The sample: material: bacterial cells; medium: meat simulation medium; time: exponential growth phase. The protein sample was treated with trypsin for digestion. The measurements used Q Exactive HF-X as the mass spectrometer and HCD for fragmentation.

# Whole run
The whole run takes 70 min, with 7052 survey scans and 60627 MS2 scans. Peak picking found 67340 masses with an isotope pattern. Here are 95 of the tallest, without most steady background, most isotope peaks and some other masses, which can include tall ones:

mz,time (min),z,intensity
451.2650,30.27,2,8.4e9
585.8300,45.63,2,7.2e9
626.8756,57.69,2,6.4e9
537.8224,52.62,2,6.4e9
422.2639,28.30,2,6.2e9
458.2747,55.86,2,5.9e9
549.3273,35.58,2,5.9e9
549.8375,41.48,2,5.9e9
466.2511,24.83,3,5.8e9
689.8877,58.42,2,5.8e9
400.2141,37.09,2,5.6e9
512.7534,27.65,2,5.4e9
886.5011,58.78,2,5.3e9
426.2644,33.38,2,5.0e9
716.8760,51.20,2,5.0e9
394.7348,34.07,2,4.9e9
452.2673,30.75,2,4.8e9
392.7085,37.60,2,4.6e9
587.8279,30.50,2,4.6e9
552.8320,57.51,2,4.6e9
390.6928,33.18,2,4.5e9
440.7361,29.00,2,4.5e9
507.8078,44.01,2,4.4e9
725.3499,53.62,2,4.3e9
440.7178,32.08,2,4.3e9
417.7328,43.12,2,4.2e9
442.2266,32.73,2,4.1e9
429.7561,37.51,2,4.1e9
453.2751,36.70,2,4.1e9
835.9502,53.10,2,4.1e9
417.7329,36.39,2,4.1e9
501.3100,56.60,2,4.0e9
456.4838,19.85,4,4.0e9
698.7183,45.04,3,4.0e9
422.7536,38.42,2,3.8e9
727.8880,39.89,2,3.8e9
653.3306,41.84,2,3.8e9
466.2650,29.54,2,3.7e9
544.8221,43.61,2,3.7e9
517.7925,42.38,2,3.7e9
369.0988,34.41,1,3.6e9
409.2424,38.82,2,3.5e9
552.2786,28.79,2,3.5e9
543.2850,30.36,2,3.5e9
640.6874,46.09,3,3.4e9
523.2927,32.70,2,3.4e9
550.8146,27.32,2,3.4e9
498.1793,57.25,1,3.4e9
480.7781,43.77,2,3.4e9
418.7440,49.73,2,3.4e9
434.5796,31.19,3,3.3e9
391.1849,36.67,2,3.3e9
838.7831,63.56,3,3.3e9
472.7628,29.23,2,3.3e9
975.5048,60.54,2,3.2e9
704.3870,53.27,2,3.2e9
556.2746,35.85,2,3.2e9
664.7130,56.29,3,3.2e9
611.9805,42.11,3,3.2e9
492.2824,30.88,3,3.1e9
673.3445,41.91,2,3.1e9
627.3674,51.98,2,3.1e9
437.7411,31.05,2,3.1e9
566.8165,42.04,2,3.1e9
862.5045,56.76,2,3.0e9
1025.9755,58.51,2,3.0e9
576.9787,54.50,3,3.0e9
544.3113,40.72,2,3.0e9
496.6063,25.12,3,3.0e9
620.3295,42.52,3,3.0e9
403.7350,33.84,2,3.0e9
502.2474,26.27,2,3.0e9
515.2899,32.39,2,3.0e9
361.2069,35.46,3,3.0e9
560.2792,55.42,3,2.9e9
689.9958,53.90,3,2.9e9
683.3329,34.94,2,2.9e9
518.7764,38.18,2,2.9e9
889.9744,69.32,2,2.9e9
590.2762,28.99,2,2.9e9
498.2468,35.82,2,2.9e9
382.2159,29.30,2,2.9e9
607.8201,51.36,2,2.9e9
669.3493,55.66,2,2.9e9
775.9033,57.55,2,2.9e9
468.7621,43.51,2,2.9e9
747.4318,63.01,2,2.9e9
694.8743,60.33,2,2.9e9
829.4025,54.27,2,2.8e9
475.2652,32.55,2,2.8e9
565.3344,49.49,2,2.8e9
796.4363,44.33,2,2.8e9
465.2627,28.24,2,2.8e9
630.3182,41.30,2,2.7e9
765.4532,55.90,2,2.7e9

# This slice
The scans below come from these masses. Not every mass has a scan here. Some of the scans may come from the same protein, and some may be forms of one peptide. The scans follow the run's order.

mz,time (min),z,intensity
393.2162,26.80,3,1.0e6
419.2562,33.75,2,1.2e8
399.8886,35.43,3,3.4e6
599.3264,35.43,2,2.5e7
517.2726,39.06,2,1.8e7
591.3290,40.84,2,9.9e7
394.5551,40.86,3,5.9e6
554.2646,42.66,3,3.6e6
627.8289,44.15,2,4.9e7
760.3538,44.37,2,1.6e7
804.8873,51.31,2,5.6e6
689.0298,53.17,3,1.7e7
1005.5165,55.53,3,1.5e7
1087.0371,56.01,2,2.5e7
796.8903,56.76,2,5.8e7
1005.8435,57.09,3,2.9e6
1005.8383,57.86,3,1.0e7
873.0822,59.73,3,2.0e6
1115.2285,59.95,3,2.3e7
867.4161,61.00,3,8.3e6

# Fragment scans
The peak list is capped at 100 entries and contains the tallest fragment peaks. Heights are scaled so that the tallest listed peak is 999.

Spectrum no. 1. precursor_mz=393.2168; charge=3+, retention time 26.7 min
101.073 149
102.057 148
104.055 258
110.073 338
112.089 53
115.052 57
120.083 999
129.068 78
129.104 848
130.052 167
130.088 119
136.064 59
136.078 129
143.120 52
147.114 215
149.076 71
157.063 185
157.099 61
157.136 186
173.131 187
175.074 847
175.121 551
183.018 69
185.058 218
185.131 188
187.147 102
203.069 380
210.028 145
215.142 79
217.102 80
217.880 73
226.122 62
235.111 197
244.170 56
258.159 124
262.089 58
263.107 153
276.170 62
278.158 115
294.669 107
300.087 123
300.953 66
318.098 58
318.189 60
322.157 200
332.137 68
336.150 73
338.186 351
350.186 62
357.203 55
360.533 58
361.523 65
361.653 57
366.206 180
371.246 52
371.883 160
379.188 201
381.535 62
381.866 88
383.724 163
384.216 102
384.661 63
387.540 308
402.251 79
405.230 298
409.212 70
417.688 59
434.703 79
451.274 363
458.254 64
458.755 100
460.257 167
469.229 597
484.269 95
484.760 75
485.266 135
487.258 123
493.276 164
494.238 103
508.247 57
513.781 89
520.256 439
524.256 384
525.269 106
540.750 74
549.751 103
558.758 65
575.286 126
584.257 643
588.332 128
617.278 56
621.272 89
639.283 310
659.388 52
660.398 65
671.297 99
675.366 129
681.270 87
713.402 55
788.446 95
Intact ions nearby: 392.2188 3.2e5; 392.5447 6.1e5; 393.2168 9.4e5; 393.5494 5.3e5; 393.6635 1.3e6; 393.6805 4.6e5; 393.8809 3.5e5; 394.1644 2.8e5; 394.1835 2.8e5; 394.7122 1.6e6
Top candidate: KNM[Oxidation]LSHIYR, 0.99
Source protein: Aminopeptidase (KII88_09080, A0AB35G1J1)
Matched peaks: {"y1": 175.12, "y3": 451.27, "y2": 338.19, "Imm-H": 110.07, "precursor-NH3^3+": 387.54, "Imm-M": 104.06, "precursor-CH4SO^3+": 371.88, "Imm-Y": 136.08, "y5": 675.37, "y4": 588.33, "y4^2+": 294.67, "y8^2+": 525.27, "y6": 788.45, "b2-NH3": 226.12, "Imm-R-NH3": 112.09}

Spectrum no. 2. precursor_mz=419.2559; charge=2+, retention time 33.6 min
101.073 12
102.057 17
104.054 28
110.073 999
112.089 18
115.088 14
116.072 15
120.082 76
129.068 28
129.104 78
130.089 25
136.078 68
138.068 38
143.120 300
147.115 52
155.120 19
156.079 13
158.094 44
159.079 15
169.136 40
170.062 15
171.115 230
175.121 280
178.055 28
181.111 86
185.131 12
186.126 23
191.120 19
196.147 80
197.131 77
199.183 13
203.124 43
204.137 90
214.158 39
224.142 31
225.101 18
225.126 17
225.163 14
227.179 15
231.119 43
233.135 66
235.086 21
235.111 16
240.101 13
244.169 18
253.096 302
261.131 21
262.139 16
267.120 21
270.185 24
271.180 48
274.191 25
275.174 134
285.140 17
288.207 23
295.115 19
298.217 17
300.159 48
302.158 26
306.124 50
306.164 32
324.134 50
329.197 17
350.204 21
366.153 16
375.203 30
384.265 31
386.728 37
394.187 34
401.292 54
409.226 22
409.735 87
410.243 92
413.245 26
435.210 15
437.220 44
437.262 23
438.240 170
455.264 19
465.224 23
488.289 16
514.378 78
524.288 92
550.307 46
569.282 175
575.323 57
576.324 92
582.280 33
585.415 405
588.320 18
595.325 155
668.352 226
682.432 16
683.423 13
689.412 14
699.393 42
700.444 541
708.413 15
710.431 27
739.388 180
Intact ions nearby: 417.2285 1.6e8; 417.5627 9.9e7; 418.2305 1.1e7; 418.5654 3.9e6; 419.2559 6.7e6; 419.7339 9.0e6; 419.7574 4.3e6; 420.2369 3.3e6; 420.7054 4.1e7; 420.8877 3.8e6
Top candidate: HDAIILR, 0.99
Source protein: Aminopeptidase (KII88_09080, A0AB35G1J1)
Matched peaks: {"Imm-H": 110.07, "y6": 700.44, "y5": 585.42, "b2": 253.10, "y1": 175.12, "y4": 514.38, "y3": 401.29, "b3": 324.13, "b3-H2O": 306.12, "y2-NH3": 271.18, "internal DAI": 300.16, "b5": 550.31, "b4": 437.22, "y1-NH3": 158.09, "y3-NH3": 384.27, "internal DAII": 413.25, "y2": 288.21, "a4": 409.23, "b2-H2O": 235.09, "Imm-R-NH3": 112.09, "a2": 225.10, "internal AII": 298.22, "y6-H2O": 682.43, "internal II": 227.18, "y6-NH3": 683.42, "internal II-CO": 199.18, "internal AI": 185.13}
Likely also present: VAVMYAGK (2+), giving y1 147.12, b2 171.12, y2 204.14, b3 270.19, y3 275.17, y4 438.24, y5 569.28, y6 668.35, y7 739.39

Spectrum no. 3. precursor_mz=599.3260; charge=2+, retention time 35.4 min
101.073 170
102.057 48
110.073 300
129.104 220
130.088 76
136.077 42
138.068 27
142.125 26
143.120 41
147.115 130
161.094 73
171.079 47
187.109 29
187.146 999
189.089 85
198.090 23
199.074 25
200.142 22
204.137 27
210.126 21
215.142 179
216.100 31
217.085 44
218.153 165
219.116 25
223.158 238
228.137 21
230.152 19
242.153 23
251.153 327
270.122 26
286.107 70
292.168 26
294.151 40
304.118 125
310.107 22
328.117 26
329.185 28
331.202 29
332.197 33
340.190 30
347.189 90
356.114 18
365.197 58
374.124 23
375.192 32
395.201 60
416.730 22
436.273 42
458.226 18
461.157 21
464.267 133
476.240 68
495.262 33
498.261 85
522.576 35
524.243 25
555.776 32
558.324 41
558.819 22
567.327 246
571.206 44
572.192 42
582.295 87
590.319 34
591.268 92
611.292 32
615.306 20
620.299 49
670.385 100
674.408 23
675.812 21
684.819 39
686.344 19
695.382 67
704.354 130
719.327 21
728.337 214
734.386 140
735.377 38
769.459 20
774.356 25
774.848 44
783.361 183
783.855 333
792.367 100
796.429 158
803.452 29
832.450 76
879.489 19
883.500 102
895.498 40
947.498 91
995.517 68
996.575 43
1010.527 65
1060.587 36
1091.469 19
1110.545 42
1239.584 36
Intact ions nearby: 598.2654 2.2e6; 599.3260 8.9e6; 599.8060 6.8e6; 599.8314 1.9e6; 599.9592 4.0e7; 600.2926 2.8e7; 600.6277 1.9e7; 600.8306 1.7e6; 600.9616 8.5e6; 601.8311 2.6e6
Top candidate: HLNVPIETM[Oxidation]K, 0.99
Source protein: Aminopeptidase (KII88_09080, A0AB35G1J1)
Matched peaks: {"b2": 251.15, "Imm-H": 110.07, "precursor-CH4SO^2+": 567.33, "a2": 223.16, "y1-H2O": 129.10, "y6": 734.39, "b4": 464.27, "y1": 147.12, "y8-CH4SO": 883.50, "y6-CH4SO": 670.39, "y8": 947.50, "b3-H2O": 347.19, "y1-NH3": 130.09, "y3": 395.20, "b3": 365.20, "y5-NH3": 620.30, "Imm-E": 102.06, "a4": 436.27, "y2": 294.15, "y9": 1060.59, "precursor-H2O^2+": 590.32, "internal PIE": 340.19, "y3-CH4SO": 331.20, "b7": 803.45, "y4": 524.24, "b6": 674.41, "y7-CH4SO": 769.46, "y2-CH4SO": 230.15}
Likely also present: TLQSEEDYKIDEEAK (3+), giving b2 215.14, y2 218.15, y4 476.24, y5 591.27, y6 704.35, y7 832.45, y8 995.52, y9 1110.55, y10 1239.58

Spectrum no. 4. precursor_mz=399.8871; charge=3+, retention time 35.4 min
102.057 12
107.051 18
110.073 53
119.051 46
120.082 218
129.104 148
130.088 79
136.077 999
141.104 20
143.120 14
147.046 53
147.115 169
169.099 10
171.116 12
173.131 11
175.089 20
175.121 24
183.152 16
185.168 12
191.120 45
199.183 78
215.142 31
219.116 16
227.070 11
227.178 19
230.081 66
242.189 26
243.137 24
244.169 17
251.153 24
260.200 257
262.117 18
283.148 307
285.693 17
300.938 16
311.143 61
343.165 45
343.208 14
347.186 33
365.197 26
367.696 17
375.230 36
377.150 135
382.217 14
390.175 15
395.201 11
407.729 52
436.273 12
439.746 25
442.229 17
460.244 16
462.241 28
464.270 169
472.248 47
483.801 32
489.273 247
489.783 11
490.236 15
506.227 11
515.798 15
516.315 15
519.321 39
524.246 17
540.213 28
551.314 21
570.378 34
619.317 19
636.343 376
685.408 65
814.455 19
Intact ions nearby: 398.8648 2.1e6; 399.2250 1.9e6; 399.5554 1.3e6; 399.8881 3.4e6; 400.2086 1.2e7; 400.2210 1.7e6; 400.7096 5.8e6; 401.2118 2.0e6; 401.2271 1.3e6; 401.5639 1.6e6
Same neutral mass as scan 3, in a different charge state and at about the same time. The peaks in common include that scan's b2, b3, b4, y1, y3 and y4.
Top candidate: HLNVPIETM[Oxidation]K, 0.90
Source protein: Aminopeptidase (KII88_09080, A0AB35G1J1)
Matched peaks: {"y1": 147.12, "b4": 464.27, "y1-H2O": 129.10, "y1-NH3": 130.09, "Imm-H": 110.07, "b3-H2O": 347.19, "b3": 365.20, "b2": 251.15, "y5-H2O": 619.32, "y4": 524.25, "y6^2+": 367.70, "y4-CH4SO": 460.24, "a4": 436.27, "Imm-E": 102.06, "y3": 395.20}

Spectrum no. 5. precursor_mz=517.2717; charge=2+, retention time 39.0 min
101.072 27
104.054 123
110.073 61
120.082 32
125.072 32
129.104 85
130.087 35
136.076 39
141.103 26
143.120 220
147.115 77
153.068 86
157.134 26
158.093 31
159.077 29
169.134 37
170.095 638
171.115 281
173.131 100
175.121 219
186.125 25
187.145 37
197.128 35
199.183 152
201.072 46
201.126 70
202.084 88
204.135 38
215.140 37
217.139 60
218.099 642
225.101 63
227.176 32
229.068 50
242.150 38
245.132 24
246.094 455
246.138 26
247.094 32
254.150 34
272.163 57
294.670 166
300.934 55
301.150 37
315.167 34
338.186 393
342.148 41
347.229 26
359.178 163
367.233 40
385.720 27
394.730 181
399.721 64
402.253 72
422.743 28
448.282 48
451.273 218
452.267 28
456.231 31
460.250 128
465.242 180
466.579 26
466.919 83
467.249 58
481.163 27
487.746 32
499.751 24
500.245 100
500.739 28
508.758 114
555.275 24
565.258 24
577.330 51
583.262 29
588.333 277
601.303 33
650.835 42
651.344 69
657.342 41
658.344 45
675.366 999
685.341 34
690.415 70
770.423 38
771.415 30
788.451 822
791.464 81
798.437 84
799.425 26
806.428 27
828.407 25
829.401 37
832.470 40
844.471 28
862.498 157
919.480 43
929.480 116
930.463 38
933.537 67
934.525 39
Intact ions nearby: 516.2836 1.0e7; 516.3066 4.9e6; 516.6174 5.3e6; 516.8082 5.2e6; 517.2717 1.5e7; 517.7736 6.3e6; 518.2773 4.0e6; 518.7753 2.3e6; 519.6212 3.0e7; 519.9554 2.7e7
Relative to scan 1, this peptide measures about 144.10 Da lighter. Recurring here: that scan's y1, y2, y3, y4, y4^2+, y5 and y6.
Top candidate: NMLSHIYR, 0.99
Source protein: Aminopeptidase (KII88_09080, A0AB35G1J1)
Matched peaks: {"y5": 675.37, "y6": 788.45, "a2": 218.10, "b2": 246.09, "y2": 338.19, "y4": 588.33, "y1": 175.12, "y3": 451.27, "y6^2+": 394.73, "y4^2+": 294.67, "b3": 359.18, "y7^2+": 460.25, "Imm-M": 104.05, "precursor-NH3^2+": 508.76, "internal LS-CO": 173.13, "internal LS": 201.13, "internal SH": 225.10, "Imm-H": 110.07, "b2-NH3": 229.07, "y5-NH3": 658.34, "Imm-Y": 136.08, "y1-NH3": 158.09, "y6-H2O^2+": 385.72, "b5-H2O": 565.26}
Likely also present: VAATLETTVK (2+), giving y1 147.12, b2 171.12, y4 448.28, y5 577.33, y6 690.42, y7 791.46, y8 862.50, y9 933.54

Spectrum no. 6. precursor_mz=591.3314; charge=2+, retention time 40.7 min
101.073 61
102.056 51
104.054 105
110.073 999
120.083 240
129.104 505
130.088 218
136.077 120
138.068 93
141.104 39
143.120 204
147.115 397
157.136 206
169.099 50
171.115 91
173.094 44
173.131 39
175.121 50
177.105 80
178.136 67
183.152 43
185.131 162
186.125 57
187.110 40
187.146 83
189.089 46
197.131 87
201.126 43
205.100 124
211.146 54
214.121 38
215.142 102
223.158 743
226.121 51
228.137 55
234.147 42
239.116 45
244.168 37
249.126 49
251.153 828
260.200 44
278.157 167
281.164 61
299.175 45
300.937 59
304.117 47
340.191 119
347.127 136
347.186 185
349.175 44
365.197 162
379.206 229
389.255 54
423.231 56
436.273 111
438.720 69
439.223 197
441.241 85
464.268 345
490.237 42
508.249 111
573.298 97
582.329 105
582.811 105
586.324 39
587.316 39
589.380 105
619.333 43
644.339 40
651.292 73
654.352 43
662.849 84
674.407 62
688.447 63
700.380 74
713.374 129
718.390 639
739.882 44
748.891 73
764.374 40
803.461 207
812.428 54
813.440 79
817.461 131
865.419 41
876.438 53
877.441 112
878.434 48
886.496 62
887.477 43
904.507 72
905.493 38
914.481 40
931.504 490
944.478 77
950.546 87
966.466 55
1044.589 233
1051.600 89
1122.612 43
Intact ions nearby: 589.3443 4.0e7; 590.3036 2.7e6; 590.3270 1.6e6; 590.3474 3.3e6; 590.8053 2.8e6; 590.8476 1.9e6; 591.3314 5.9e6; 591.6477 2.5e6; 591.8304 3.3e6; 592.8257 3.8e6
Against scan 3, the neutral mass is about 15.99 Da lighter. Shared peaks include that scan's b2, b3, b4, b6 and y1. Shifted by that mass: that scan's y2 to 278.16, y3 to 379.21, y4 to 508.25, y6 to 718.39, y8 to 931.50.
Top candidate: HLNVPIETMK, 0.99
Source protein: Aminopeptidase (KII88_09080, A0AB35G1J1)
Matched peaks: {"Imm-H": 110.07, "b2": 251.15, "a2": 223.16, "y6": 718.39, "y1-H2O": 129.10, "y8": 931.50, "y1": 147.12, "b4": 464.27, "y9": 1044.59, "y3": 379.21, "y1-NH3": 130.09, "b3-H2O": 347.19, "y2": 278.16, "b3": 365.20, "y7": 817.46, "internal PIE": 340.19, "a4": 436.27, "y4": 508.25, "precursor-H2O^2+": 582.33, "precursor-NH3^2+": 582.81, "Imm-M": 104.05, "internal VP": 197.13, "internal PIET": 441.24, "y6-H2O": 700.38, "b8": 904.51, "b6": 674.41, "b8-H2O": 886.50, "b5^2+": 281.16, "internal NV-CO": 186.13, "internal LN": 228.14, "internal PI": 211.15, "Imm-E": 102.06, "internal PI-CO": 183.15, "b8-NH3": 887.48, "y4-H2O": 490.24, "y8-NH3": 914.48, "internal NV": 214.12}

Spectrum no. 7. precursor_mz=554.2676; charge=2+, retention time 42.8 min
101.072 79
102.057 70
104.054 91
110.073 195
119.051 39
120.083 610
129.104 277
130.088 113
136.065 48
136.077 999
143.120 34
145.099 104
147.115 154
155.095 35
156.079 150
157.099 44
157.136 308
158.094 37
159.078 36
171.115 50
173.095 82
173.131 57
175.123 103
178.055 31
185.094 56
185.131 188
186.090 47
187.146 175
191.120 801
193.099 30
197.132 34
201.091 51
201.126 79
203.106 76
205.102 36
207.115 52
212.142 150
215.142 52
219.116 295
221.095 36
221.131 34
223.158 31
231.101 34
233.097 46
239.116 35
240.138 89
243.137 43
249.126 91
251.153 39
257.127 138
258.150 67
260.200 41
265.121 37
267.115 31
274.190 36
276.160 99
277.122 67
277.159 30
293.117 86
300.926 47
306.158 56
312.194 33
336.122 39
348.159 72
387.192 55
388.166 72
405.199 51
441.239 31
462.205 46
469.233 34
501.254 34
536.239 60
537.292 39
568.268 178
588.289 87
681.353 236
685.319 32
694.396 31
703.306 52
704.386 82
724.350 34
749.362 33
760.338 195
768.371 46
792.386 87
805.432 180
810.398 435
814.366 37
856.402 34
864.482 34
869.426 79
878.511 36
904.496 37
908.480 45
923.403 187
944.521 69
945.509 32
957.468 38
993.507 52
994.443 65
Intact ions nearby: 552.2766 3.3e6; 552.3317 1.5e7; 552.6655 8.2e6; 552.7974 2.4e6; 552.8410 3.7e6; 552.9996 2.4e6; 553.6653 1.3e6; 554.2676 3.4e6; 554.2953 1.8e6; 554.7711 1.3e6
Top candidate: LAYGDSLMTH, 0.99
Source protein: Aminopeptidase (KII88_09080, A0AB35G1J1)
Matched peaks: {"Imm-Y": 136.08, "a2": 157.14, "y7": 760.34, "Imm-H": 110.07, "b2": 185.13, "y8": 923.40, "y1": 156.08, "y2": 257.13, "Imm-M": 104.05, "y5": 588.29, "y3": 388.17, "y9": 994.44, "y8^2+": 462.21, "internal YGD": 336.12, "y2-H2O": 239.12, "y4": 501.25}

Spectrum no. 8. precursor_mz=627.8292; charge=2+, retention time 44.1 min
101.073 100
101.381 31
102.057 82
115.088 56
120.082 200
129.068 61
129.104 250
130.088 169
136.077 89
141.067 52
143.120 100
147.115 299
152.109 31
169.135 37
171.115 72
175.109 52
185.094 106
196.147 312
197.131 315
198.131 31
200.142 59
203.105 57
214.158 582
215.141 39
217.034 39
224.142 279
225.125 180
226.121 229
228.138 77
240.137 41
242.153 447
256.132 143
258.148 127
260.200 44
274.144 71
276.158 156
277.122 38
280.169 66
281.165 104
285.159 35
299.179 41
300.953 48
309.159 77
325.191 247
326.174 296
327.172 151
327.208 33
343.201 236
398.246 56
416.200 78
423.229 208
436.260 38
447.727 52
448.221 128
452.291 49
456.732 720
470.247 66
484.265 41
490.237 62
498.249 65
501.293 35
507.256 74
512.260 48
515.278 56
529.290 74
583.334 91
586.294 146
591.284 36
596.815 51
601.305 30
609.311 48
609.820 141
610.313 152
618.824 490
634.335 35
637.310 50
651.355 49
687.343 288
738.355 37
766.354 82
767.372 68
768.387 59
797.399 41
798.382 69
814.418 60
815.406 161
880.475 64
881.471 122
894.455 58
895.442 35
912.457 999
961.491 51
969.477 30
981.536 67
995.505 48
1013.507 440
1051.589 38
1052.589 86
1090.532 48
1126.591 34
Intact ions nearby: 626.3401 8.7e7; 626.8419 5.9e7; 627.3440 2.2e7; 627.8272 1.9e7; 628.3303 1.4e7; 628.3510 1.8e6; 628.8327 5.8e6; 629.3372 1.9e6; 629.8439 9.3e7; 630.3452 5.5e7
Top candidate: QLTPQTYFEK, 0.99
Source protein: Aminopeptidase (KII88_09080, A0AB35G1J1)
Matched peaks: {"y7": 912.46, "y7^2+": 456.73, "a2": 214.16, "precursor-H2O^2+": 618.82, "b2": 242.15, "y8": 1013.51, "internal LT-H2O": 197.13, "y1": 147.12, "b3-NH3": 326.17, "y5": 687.34, "b2-H2O": 224.14, "y1-H2O": 129.10, "b3-H2O": 325.19, "b3": 343.20, "internal PQ": 226.12, "y3": 423.23, "Imm-F": 120.08, "b2-NH3": 225.13, "y1-NH3": 130.09, "y6": 815.41, "y2": 276.16, "internal TPQ": 327.17, "y4": 586.29, "y7-NH3^2+": 448.22, "y2-H2O": 258.15, "a1": 101.07, "Imm-Y": 136.08, "Imm-E": 102.06, "internal PQTYFE": 766.35, "internal TPQ-H2O": 309.16, "y8^2+": 507.26, "y6-NH3": 798.38, "y8-H2O^2+": 498.25, "internal PQTY": 490.24, "b7-H2O": 814.42, "y7-H2O^2+": 447.73, "b8-H2O": 961.49, "internal PQTYF": 637.31, "b6-H2O": 651.36, "b9-H2O": 1090.53, "y6-H2O": 797.40, "internal LT": 215.14, "internal FE": 277.12, "y9": 1126.59}

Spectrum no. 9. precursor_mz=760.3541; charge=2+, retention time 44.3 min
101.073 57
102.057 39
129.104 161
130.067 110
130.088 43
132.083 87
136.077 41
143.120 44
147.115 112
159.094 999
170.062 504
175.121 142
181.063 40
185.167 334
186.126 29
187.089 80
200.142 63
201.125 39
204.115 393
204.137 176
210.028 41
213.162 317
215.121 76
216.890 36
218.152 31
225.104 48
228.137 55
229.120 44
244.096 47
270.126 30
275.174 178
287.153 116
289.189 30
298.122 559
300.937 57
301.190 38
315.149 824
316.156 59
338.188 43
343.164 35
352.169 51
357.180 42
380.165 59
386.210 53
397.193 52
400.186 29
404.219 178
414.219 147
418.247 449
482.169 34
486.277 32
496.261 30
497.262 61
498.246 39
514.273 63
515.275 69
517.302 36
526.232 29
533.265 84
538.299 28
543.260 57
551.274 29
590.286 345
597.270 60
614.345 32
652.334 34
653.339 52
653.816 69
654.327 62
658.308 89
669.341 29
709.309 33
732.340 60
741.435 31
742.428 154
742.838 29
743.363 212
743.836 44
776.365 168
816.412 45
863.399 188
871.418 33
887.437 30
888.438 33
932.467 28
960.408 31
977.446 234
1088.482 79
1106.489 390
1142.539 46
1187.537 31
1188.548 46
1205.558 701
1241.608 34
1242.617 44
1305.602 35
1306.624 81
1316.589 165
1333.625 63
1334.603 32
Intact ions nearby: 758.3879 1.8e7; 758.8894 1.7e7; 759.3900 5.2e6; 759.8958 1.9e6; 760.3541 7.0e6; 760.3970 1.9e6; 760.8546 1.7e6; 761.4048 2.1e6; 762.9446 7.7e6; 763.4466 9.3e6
Top candidate: WQVENSWGEEAGK, 0.99
Source protein: Aminopeptidase (KII88_09080, A0AB35G1J1)
Matched peaks: {"Imm-W": 159.09, "b2": 315.15, "y11": 1205.56, "b2-NH3": 298.12, "y10": 1106.49, "y6": 590.29, "y9": 977.45, "y8": 863.40, "y4": 404.22, "y3": 275.17, "y2": 204.14, "y7": 776.37, "y12-NH3": 1316.59, "y1-H2O": 129.10, "b3": 414.22, "a2": 287.15, "y1": 147.12, "y12-H2O^2+": 658.31, "y5": 533.27, "y10-H2O": 1088.48, "y12": 1333.63, "internal QV-CO": 200.14, "Imm-Q": 101.07, "b4": 543.26, "internal QV": 228.14, "y4-H2O": 386.21, "b3-NH3": 397.19, "internal EN": 244.10, "y11-H2O M+1": 1188.55, "internal VE": 229.12, "y1-NH3": 130.09, "internal QVE": 357.18, "internal VE-CO": 201.13, "Imm-E": 102.06, "internal VEN": 343.16, "y11-H2O": 1187.54, "y2-H2O": 186.13, "b4-NH3": 526.23}

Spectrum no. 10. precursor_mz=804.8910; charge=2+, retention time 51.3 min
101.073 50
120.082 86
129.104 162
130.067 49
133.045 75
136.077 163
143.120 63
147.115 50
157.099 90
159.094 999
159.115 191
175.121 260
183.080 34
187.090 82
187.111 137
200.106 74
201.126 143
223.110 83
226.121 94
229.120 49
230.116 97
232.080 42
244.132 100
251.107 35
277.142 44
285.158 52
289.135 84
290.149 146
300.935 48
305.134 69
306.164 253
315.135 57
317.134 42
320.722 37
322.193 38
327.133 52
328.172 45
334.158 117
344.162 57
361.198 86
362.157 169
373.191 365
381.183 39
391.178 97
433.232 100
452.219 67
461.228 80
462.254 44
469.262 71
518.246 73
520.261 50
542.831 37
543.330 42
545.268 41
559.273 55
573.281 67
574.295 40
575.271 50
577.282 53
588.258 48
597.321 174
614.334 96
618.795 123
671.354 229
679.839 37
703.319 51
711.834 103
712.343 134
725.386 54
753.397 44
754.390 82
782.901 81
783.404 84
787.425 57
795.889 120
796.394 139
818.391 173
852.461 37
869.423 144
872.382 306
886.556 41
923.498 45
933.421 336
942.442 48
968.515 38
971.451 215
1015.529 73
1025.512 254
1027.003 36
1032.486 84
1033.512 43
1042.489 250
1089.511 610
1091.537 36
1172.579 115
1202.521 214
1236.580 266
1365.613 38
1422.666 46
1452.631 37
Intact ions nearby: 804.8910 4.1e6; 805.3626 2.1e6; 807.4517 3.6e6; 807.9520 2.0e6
Top candidate: SVWFGVDM[Oxidation]GPQVDR, 0.99
Source protein: Aminopeptidase (KII88_09080, A0AB35G1J1)
Matched peaks: {"Imm-W": 159.09, "y10": 1089.51, "b3": 373.19, "y8": 933.42, "y11": 1236.58, "y1": 175.12, "y10-CH4SO": 1025.51, "internal WF-CO": 306.16, "y6": 671.35, "a2": 159.12, "y7": 818.39, "internal GV-CO": 129.10, "y2": 290.15, "y8-CH4SO": 869.42, "precursor-H2O^2+ M+1": 796.39, "b2": 187.11, "y11^2+": 618.80, "precursor-H2O^2+": 795.89, "internal WF": 334.16, "y11-CH4SO": 1172.58, "y12^2+": 711.83, "internal VWF": 433.23, "y5": 614.33, "internal PQ": 226.12, "internal GV": 157.10, "Imm-F": 120.08, "y9": 1032.49, "y7-CH4SO": 754.39, "b5-H2O": 559.27, "b5": 577.28, "y12-NH3^2+": 703.32, "Imm-Q": 101.07, "b4": 520.26, "y12": 1422.67, "y12-CH4SO^2+": 679.84}

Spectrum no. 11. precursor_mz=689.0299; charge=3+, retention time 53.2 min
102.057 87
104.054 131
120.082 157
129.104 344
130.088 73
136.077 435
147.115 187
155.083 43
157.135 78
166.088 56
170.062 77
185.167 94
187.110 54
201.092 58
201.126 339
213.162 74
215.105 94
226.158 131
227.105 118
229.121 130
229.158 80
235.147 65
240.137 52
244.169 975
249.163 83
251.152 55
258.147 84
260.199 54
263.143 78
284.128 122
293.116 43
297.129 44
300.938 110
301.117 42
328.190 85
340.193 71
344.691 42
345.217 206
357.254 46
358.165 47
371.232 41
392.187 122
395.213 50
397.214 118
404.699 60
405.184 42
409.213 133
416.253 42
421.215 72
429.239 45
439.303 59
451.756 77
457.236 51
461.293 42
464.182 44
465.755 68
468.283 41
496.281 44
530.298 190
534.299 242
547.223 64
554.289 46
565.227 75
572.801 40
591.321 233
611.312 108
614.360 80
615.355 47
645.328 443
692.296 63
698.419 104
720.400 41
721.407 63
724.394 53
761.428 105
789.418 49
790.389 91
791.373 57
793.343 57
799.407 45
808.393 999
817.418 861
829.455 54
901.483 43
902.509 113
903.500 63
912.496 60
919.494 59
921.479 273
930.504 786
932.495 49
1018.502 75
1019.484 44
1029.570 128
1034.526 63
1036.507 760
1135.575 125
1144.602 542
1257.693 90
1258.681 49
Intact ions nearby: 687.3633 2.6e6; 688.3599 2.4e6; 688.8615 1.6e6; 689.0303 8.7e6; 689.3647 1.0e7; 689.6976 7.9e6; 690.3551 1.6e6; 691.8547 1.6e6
Top candidate: KEYLGPELVDIYDNATPK, 0.99
Source protein: Aminopeptidase (KII88_09080, A0AB35G1J1)
Matched peaks: {"y7": 808.39, "y2": 244.17, "b7": 817.42, "b8": 930.50, "y9": 1036.51, "b10": 1144.60, "y6": 645.33, "Imm-Y": 136.08, "y1-H2O": 129.10, "internal DI-CO": 201.13, "y8": 921.48, "b4": 534.30, "b5": 591.32, "y3": 345.22, "y5": 530.30, "y1": 147.12, "b7^2+": 409.21, "y2-H2O": 226.16, "internal DI": 229.12, "b9": 1029.57, "y10": 1135.58, "internal GPE": 284.13, "internal DIY": 392.19, "internal LGPE": 397.21, "internal PE": 227.11, "a8": 902.51, "internal LV-CO": 185.17, "internal VD": 215.11, "y7-H2O": 790.39, "b11": 1257.69, "Imm-E": 102.06, "y3-NH3": 328.19, "b2": 258.15, "y9-H2O": 1018.50, "internal LV": 213.16, "y1-NH3": 130.09, "b3": 421.22, "internal PEL": 340.19, "b8^2+": 465.76, "b8-H2O": 912.50, "y7^2+": 404.70, "y7-NH3": 791.37, "internal VD-CO": 187.11, "b2-H2O": 240.14, "internal ELVD": 457.24, "a7": 789.42, "internal PELVD": 554.29, "b7-H2O": 799.41, "y9-NH3": 1019.48, "internal YDNA": 464.18, "internal EY": 293.12, "internal GP": 155.08, "internal DNA": 301.12, "b6^2+": 344.69, "y4": 416.25, "b10^2+": 572.80}

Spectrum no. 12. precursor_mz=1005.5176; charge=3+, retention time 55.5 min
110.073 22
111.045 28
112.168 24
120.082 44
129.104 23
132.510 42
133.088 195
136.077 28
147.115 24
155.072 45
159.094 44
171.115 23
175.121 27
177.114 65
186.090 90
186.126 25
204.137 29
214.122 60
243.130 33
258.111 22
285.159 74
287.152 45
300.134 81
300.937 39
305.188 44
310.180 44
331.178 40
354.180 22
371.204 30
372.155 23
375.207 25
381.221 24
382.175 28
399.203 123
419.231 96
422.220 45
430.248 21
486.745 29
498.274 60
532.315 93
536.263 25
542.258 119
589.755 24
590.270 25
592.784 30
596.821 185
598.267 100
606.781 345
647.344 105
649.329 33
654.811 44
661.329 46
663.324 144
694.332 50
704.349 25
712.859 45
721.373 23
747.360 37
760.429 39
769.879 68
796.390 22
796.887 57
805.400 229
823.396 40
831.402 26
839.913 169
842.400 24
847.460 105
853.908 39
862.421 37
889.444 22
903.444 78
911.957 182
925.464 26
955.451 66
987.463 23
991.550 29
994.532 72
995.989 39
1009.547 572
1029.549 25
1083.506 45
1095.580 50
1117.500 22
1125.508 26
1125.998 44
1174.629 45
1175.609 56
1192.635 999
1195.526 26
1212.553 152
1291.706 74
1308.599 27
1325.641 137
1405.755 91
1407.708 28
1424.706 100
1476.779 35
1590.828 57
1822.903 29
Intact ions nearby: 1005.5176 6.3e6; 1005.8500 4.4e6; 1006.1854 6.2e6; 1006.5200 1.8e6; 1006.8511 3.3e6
Top candidate: NGIHNASFNQEIVNANVPTFSIDLNTGK, 0.99
Source protein: Aminopeptidase (KII88_09080, A0AB35G1J1)
Matched peaks: {"y11": 1192.64, "b11^2+": 606.78, "b15^2+": 805.40, "y11^2+": 596.82, "b17^2+": 911.96, "b11": 1212.55, "b12^2+": 663.32, "b12": 1325.64, "internal VNAN": 399.20, "b10^2+": 542.26, "y8": 847.46, "y6": 647.34, "b13": 1424.71, "b11-NH3^2+": 598.27, "y4": 419.23, "y5": 532.32, "y13": 1405.76, "internal NA": 186.09, "internal NAN": 300.13, "b17-NH3^2+": 903.44, "y12": 1291.71, "b3": 285.16, "y9": 994.53, "b14^2+": 769.88, "b9": 955.45, "internal VN": 214.12, "b15-NH3^2+": 796.89, "y15": 1590.83, "y11-NH3": 1175.61, "b7": 694.33, "y10": 1095.58, "internal PTFSID": 661.33, "b10": 1083.51, "b4": 422.22, "y11-H2O": 1174.63, "b13^2+": 712.86, "y3": 305.19, "Imm-F": 120.08, "b12-NH3^2+": 654.81, "b8-H2O": 823.40, "b16-NH3^2+": 853.91, "y7": 760.43, "b16^2+": 862.42, "y14": 1476.78, "b17": 1822.90, "y2": 204.14, "b11-NH3": 1195.53, "b6-NH3": 590.27, "y2-H2O": 186.13, "b5": 536.26, "b13-NH3^2+": 704.35, "y1": 147.12, "internal GI": 171.12, "y1-H2O": 129.10, "internal NQE": 372.16, "internal QE": 258.11, "b15-H2O^2+": 796.39, "Imm-H": 110.07}

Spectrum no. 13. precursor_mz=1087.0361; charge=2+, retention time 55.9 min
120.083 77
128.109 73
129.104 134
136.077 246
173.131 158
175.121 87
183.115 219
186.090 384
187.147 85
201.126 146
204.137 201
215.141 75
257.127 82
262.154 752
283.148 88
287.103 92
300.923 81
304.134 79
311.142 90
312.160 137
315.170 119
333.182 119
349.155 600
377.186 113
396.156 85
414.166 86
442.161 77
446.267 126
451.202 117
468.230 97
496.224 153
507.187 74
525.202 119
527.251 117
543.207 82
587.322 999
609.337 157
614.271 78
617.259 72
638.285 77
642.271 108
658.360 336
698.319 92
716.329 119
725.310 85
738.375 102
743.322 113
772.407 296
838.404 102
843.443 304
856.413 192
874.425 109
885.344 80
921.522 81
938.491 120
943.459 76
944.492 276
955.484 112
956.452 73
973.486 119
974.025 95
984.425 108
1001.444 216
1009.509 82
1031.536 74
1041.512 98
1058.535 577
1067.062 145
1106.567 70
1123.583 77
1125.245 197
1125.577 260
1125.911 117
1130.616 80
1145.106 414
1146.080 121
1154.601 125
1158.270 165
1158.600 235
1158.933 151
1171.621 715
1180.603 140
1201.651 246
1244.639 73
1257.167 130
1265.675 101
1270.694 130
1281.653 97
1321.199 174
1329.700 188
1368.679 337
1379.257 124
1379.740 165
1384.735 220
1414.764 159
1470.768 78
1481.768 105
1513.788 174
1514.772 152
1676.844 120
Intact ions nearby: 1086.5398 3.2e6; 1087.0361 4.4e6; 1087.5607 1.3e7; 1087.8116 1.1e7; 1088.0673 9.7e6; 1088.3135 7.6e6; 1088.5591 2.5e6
Top candidate: ANYFYENVLNTANAPLDSR with an M+1 precursor, 0.99
Source protein: Aminopeptidase (KII88_09080, A0AB35G1J1)
Matched peaks: {"y5": 587.32, "y2": 262.15, "y11": 1171.62, "b3": 349.16, "y10": 1058.54, "b2": 186.09, "y6": 658.36, "y8": 843.44, "y7": 772.41, "y9": 944.49, "Imm-Y": 136.08, "y13": 1384.74, "b8": 1001.44, "y14": 1513.79, "b4": 496.22, "y12": 1270.69, "y11-NH3": 1154.60, "y15": 1676.84, "y3": 377.19, "b8-NH3": 984.43, "y10-NH3": 1041.51, "a4": 468.23, "internal YF": 311.14, "internal YF-CO": 283.15, "y1": 175.12, "internal ANA": 257.13, "b7-NH3": 885.34, "Imm-F": 120.08}

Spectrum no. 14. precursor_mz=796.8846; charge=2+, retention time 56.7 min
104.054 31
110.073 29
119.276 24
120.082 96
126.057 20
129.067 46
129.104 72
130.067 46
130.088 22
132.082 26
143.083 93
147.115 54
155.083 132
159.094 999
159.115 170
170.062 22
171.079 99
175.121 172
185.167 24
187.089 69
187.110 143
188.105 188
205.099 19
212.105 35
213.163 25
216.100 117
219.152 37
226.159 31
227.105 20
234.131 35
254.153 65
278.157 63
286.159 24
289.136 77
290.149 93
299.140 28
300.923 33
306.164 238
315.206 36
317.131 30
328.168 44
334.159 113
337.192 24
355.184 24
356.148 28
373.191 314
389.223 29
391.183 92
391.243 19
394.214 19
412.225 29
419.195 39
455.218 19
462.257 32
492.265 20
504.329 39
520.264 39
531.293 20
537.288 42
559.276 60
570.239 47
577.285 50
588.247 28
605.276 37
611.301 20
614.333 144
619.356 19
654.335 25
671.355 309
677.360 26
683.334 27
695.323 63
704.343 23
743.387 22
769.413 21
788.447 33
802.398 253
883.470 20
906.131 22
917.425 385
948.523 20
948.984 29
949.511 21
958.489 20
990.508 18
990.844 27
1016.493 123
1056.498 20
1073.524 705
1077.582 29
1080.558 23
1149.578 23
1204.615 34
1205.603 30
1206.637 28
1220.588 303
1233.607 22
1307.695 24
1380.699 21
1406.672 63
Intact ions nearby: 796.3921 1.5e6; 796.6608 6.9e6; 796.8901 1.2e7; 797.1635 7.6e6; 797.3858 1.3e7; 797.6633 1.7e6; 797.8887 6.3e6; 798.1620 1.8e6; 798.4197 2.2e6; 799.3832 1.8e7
Against scan 10, the neutral mass is about 16.01 Da lighter. Shared peaks include that scan's b2, b3, b4, b5, y1, y2, y5 and y6. Moved by the same mass: scan 10's y8 to 917.43, y9 to 1016.49, y11 to 1220.59, y12 to 1406.67.
Top candidate: SVWFGVDMGPQVDR, 0.90
Source protein: Aminopeptidase (KII88_09080, A0AB35G1J1)
Matched peaks: {"Imm-W": 159.09, "y10": 1073.52, "y8": 917.43, "b3": 373.19, "y6": 671.36, "y11": 1220.59, "y7": 802.40, "internal WF-CO": 306.16, "y1": 175.12, "a2": 159.12, "y5": 614.33, "b2": 187.11, "internal GP": 155.08, "y9": 1016.49, "internal WF": 334.16, "Imm-F": 120.08, "y2": 290.15, "internal WFG": 391.18, "y12": 1406.67, "y12-NH3^2+": 695.32, "b5-H2O": 559.28, "b5": 577.29, "b4": 520.26, "internal FGVD": 419.20, "Imm-M": 104.05, "y3": 389.22, "y6-NH3": 654.34, "internal VW": 286.16, "b3-H2O": 355.18, "a4": 492.27, "y10-NH3": 1056.50, "internal FG": 205.10}
Likely also present: NTPGVTGFLGSHGAGSKPNSLMPEEVDLLMK (4+), giving y1 147.12, b2 216.10, y2 278.16, y3 391.24, y4 504.33, y5 619.36, y10 1204.62

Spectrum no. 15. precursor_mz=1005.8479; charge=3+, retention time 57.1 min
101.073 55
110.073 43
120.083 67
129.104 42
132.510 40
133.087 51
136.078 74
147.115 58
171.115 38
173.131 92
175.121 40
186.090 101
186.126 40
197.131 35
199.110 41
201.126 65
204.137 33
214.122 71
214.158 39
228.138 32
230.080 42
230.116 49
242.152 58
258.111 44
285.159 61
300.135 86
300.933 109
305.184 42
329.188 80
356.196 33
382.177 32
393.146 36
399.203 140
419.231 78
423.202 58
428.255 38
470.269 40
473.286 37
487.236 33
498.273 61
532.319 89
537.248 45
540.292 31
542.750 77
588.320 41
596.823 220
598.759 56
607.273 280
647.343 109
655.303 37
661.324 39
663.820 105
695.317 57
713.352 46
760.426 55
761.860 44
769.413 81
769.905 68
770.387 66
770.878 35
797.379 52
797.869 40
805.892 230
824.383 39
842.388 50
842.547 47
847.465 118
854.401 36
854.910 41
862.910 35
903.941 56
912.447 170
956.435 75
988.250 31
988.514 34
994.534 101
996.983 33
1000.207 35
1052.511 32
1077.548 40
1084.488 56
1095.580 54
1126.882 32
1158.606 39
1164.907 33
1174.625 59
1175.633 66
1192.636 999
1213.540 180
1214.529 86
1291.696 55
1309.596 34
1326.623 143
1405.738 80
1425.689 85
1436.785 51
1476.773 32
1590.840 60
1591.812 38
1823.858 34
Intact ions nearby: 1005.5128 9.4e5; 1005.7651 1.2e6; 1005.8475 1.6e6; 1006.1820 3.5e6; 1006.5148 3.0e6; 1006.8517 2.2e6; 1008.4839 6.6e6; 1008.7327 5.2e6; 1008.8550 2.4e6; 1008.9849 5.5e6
Compared with scan 12, the neutral mass is about 0.99 Da heavier. Recurring here: scan 12's y9, y10, y11, y11^2+, y12, y13, y14 and y15. Shifted by that mass: that scan's b4 to 423.20, b5 to 537.25, b7 to 695.32, b9 to 956.44, b10 to 1084.49.
Top candidate: N[Deamidated]GIHNASFNQEIVNANVPTFSIDLNTGK, 0.90; else NGIHN[Deamidated]ASFNQEIVNANVPTFSIDLNTGK, 0.10
The site of the modification is ambiguous.
Source protein: Aminopeptidase (KII88_09080, A0AB35G1J1)
Matched peaks, assuming the first: {"y11": 1192.64, "b11^2+": 607.27, "b15^2+": 805.89, "y11^2+": 596.82, "b11": 1213.54, "b17^2+": 912.45, "b12": 1326.62, "internal VNAN": 399.20, "y8": 847.47, "y6": 647.34, "b12^2+": 663.82, "y9": 994.53, "internal NA": 186.09, "internal SI-CO": 173.13, "y5": 532.32, "internal NAN": 300.14, "b13": 1425.69, "y13": 1405.74, "internal LNT": 329.19, "y4": 419.23, "b10^2+": 542.75, "b9": 956.44, "internal VN": 214.12, "Imm-F": 120.08, "y11-H2O M+1": 1175.63, "internal SI": 201.13, "internal VNA": 285.16, "y15": 1590.84, "y11-H2O": 1174.63, "b4": 423.20, "y1": 147.12, "b7": 695.32, "b17-NH3^2+": 903.94, "b11-NH3^2+": 598.76, "b10": 1084.49, "Imm-Q": 101.07, "y12": 1291.70, "y7": 760.43, "y10": 1095.58, "b15-NH3^2+": 797.38, "b8": 842.39, "internal QE-CO": 230.12, "b13^2+": 713.35, "b5": 537.25, "b14-NH3^2+": 761.86, "internal QE": 258.11, "Imm-H": 110.07, "y1-H2O": 129.10, "y3": 305.18, "internal PT": 199.11, "b16-NH3^2+ M+1": 854.91, "y2-H2O": 186.13, "internal QEIV": 470.27, "internal PTFSID": 661.32, "b8-H2O": 824.38, "internal GI": 171.12, "b12-NH3^2+": 655.30, "b16-NH3^2+": 854.40, "b16^2+": 862.91, "internal VP": 197.13, "b17": 1823.86, "b12-NH3": 1309.60, "y2": 204.14, "internal LN": 228.14, "y14": 1476.77}

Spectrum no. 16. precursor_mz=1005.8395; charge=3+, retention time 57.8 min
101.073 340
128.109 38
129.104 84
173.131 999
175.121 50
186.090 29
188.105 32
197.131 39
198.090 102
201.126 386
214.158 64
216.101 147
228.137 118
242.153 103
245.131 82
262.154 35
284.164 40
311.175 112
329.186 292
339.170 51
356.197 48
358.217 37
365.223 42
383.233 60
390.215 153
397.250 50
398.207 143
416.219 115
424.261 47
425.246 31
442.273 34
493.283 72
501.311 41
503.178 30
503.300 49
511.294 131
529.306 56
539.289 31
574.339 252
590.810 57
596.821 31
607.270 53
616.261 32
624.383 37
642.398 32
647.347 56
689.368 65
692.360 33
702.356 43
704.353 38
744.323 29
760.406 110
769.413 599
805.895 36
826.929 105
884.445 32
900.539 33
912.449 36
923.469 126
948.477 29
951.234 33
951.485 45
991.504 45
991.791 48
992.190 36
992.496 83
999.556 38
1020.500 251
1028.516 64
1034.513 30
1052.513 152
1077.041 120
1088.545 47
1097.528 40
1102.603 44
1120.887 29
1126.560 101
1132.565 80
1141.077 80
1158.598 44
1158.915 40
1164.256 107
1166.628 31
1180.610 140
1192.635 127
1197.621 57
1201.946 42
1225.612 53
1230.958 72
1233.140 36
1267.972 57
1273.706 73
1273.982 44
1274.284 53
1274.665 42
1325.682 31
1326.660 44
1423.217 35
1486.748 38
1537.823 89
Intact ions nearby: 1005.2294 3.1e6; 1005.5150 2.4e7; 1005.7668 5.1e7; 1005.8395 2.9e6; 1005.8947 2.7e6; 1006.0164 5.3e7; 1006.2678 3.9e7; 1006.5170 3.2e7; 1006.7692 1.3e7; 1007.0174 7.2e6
Same neutral mass and time as scan 15, whose b11^2+, b15^2+, b17^2+, y6, y11 and y11^2+ are here too. So this is probably the same peptide, although on its own this scan gives no match.
Top candidate: no peptide assigned

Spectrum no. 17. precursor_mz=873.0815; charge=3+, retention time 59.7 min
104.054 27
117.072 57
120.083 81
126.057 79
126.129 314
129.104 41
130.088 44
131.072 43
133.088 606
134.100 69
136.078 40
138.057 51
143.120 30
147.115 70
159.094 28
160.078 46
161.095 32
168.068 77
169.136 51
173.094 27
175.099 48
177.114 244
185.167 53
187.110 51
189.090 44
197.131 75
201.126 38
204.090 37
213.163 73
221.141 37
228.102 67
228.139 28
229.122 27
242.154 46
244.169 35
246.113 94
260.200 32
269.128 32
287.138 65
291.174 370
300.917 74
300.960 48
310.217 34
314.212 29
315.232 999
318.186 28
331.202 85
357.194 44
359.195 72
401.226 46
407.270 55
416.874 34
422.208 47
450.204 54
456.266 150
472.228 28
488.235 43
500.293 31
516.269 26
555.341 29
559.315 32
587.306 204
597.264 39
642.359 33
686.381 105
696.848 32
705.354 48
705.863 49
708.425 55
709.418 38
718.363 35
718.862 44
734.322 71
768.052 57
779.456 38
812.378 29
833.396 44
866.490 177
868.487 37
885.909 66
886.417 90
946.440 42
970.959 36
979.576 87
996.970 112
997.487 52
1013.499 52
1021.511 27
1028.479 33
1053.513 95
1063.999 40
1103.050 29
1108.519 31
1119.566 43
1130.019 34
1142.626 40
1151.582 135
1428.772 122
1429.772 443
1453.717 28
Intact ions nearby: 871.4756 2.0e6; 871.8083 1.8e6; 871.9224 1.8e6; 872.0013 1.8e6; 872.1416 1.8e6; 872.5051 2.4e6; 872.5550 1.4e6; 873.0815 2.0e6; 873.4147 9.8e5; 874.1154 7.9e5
Top candidate: TSGLMADGIFATDDLFQVHSDM[Oxidation]TK with an M+1 precursor, 0.90
Source protein: Aminopeptidase (KII88_09080, A0AB35G1J1)
Matched peaks: {"b3": 246.11, "y15^2+ M+1": 886.42, "a4": 331.20, "Imm-F": 120.08, "b4": 359.20, "y6": 734.32, "y1": 147.12, "b3-H2O": 228.10, "y15^2+": 885.91, "b2": 189.09, "y1-NH3": 130.09, "y7": 833.40, "y1-H2O": 129.10, "y19^2+": 1064.00, "y5": 597.26, "y17^2+": 970.96, "y18^2+": 1028.48, "a2": 161.10, "y9": 1108.52, "y14^2+": 812.38, "b5-H2O": 472.23, "Imm-M": 104.05}

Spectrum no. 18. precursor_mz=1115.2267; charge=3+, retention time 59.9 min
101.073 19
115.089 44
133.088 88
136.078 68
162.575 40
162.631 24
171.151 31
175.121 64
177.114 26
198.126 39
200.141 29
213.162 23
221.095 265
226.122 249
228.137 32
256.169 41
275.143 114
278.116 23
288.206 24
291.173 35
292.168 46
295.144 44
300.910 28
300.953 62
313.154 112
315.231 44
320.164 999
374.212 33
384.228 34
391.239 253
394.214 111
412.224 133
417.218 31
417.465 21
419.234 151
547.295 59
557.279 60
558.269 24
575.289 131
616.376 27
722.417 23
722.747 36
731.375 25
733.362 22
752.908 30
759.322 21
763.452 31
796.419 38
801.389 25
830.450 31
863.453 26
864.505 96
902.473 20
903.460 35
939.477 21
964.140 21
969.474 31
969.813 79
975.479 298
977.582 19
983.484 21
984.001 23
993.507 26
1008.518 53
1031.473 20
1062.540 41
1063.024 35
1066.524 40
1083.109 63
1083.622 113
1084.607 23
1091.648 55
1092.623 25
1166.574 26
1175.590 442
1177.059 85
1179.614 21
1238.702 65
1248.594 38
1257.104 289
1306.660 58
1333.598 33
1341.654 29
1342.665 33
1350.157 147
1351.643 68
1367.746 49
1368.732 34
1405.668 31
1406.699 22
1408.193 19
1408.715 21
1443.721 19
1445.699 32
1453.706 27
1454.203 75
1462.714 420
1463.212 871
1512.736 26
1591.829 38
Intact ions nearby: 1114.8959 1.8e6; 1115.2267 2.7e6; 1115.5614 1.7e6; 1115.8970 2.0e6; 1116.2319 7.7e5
Top candidate: YGVVPQSVYPESAATSDSHEFNITFNTLLR with an M+1 precursor, 0.99
Source protein: Aminopeptidase (KII88_09080, A0AB35G1J1)
Matched peaks: {"b3": 320.16, "y26^2+ M+1": 1463.21, "y21^2+": 1175.59, "y26^2+": 1462.71, "b9-H2O": 975.48, "y22^2+": 1257.10, "b2": 221.10, "a4": 391.24, "internal PQ": 226.12, "b4": 419.23, "y24^2+": 1350.16, "internal VPQS": 412.22, "internal PQSVY": 575.29, "internal PQS": 313.15, "y7": 864.51, "y26-NH3^2+": 1454.20, "Imm-Y": 136.08, "y10": 1238.70, "y1": 175.12, "y23^2+": 1306.66, "y9": 1091.65, "y11": 1367.75, "a3": 292.17, "internal PQS-H2O": 295.14, "y19^2+": 1062.54, "internal GVV": 256.17, "internal PQ-CO": 198.13, "y13^2+": 796.42, "y13": 1591.83, "y22-NH3^2+": 1248.59, "internal NI": 228.14, "y6": 763.45, "y25-NH3^2+": 1405.67, "b8": 830.45, "y12^2+": 752.91, "y24-NH3^2+": 1341.65, "internal NI-CO": 200.14, "y26-H2O^2+": 1453.71, "y5": 616.38, "b9": 993.51, "y21-H2O^2+": 1166.57, "b7": 731.38, "y2": 288.21, "y16-NH3^2+": 939.48, "y17^2+": 983.48, "y8": 977.58, "Imm-Q": 101.07}

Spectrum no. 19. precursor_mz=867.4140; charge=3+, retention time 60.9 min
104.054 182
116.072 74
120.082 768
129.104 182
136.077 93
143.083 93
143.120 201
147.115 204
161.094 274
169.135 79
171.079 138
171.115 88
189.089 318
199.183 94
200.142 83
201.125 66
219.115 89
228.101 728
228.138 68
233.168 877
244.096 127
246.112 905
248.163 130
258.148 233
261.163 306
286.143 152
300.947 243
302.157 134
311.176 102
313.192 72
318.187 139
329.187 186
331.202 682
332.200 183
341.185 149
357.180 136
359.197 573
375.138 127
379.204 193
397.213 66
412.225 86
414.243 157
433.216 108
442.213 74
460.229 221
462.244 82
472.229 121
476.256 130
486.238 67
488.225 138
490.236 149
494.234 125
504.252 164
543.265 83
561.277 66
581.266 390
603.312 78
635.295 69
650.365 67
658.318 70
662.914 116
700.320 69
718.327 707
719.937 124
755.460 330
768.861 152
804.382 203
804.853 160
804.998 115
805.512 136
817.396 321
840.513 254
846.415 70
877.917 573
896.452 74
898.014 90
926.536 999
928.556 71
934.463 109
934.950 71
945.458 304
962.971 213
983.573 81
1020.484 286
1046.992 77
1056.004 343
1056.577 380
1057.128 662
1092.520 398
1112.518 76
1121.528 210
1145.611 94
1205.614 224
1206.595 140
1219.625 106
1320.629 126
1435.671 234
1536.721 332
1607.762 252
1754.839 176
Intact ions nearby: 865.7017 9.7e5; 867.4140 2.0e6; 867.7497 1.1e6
Top candidate: TSGLMADGIFATDDLFQVHSDMTK, 0.99
Source protein: Aminopeptidase (KII88_09080, A0AB35G1J1)
Matched peaks: {"b3": 246.11, "internal IF-CO": 233.17, "Imm-F": 120.08, "b3-H2O": 228.10, "y6": 718.33, "a4": 331.20, "b4": 359.20, "y15^2+": 877.92, "y9": 1092.52, "y5": 581.27, "y19^2+": 1056.00, "y13": 1536.72, "y7": 817.40, "b2": 189.09, "internal IF": 261.16, "y8": 945.46, "y18^2+": 1020.48, "a2": 161.09, "y14": 1607.76, "y12": 1435.67, "internal SGL": 258.15, "y10": 1205.61, "y17^2+": 962.97, "y20^2+": 1121.53, "y1": 147.12, "y14^2+": 804.38, "internal GL-CO": 143.12, "y3": 379.20, "internal IFA": 332.20, "Imm-M": 104.05, "y1-H2O": 129.10, "y15": 1754.84, "internal DLFQ": 504.25, "internal DGI": 286.14, "y13^2+": 768.86, "b5": 490.24, "b4-H2O": 341.19, "internal GIF": 318.19, "b2-H2O": 171.08, "internal ADGI": 357.18, "internal GLM": 302.16, "y2": 248.16, "internal MADG": 375.14, "internal ADG": 244.10, "y4": 494.23, "b5-H2O": 472.23, "y16^2+": 934.46, "internal DGIF": 433.22, "internal FA": 219.12, "internal GL": 171.12, "internal QV-CO": 200.14, "b6-H2O": 543.27, "a5": 462.24, "y10^2+": 603.31, "y19-H2O^2+": 1046.99, "y20-H2O^2+": 1112.52, "y2-NH3^2+": 116.07, "b9": 846.42, "y6-H2O": 700.32, "internal QV": 228.14, "b6": 561.28}

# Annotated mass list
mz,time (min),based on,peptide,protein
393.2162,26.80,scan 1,KNM[Oxidation]LSHIYR,Aminopeptidase (A0AB35G1J1)
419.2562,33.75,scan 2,HDAIILR,Aminopeptidase (A0AB35G1J1)
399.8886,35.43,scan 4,HLNVPIETM[Oxidation]K,Aminopeptidase (A0AB35G1J1)
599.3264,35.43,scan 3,HLNVPIETM[Oxidation]K,Aminopeptidase (A0AB35G1J1)
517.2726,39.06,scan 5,NMLSHIYR,Aminopeptidase (A0AB35G1J1)
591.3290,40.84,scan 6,HLNVPIETMK,Aminopeptidase (A0AB35G1J1)
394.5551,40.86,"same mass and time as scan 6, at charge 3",HLNVPIETMK,Aminopeptidase (A0AB35G1J1)
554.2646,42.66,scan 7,LAYGDSLMTH,Aminopeptidase (A0AB35G1J1)
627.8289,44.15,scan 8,QLTPQTYFEK,Aminopeptidase (A0AB35G1J1)
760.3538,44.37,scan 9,WQVENSWGEEAGK,Aminopeptidase (A0AB35G1J1)
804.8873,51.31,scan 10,SVWFGVDM[Oxidation]GPQVDR,Aminopeptidase (A0AB35G1J1)
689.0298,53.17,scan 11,KEYLGPELVDIYDNATPK,Aminopeptidase (A0AB35G1J1)
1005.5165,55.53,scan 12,NGIHNASFNQEIVNANVPTFSIDLNTGK,Aminopeptidase (A0AB35G1J1)
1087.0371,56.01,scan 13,ANYFYENVLNTANAPLDSR with an M+1 precursor,Aminopeptidase (A0AB35G1J1)
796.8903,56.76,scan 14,SVWFGVDMGPQVDR,Aminopeptidase (A0AB35G1J1)
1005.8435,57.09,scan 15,N[Deamidated]GIHNASFNQEIVNANVPTFSIDLNTGK (site uncertain),Aminopeptidase (A0AB35G1J1)
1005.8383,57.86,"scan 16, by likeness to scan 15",N[Deamidated]GIHNASFNQEIVNANVPTFSIDLNTGK (site uncertain),Aminopeptidase (A0AB35G1J1)
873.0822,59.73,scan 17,TSGLMADGIFATDDLFQVHSDM[Oxidation]TK with an M+1 precursor,Aminopeptidase (A0AB35G1J1)
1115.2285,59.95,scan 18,YGVVPQSVYPESAATSDSHEFNITFNTLLR with an M+1 precursor,Aminopeptidase (A0AB35G1J1)
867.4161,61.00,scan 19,TSGLMADGIFATDDLFQVHSDMTK,Aminopeptidase (A0AB35G1J1)

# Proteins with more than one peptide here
- Scans 1, 2, 3, 4, 5, 6, 7, 8, 9, 10, 11, 12, 13, 14, 15, 17, 18 and 19: 13 peptides of Aminopeptidase (KII88_09080, A0AB35G1J1). These scans cover residues 32-59, 108-126, 152-188, 205-213, 242-251, 293-302, 314-351, 355-364, 382-394 and 416-433 of its 445 residues.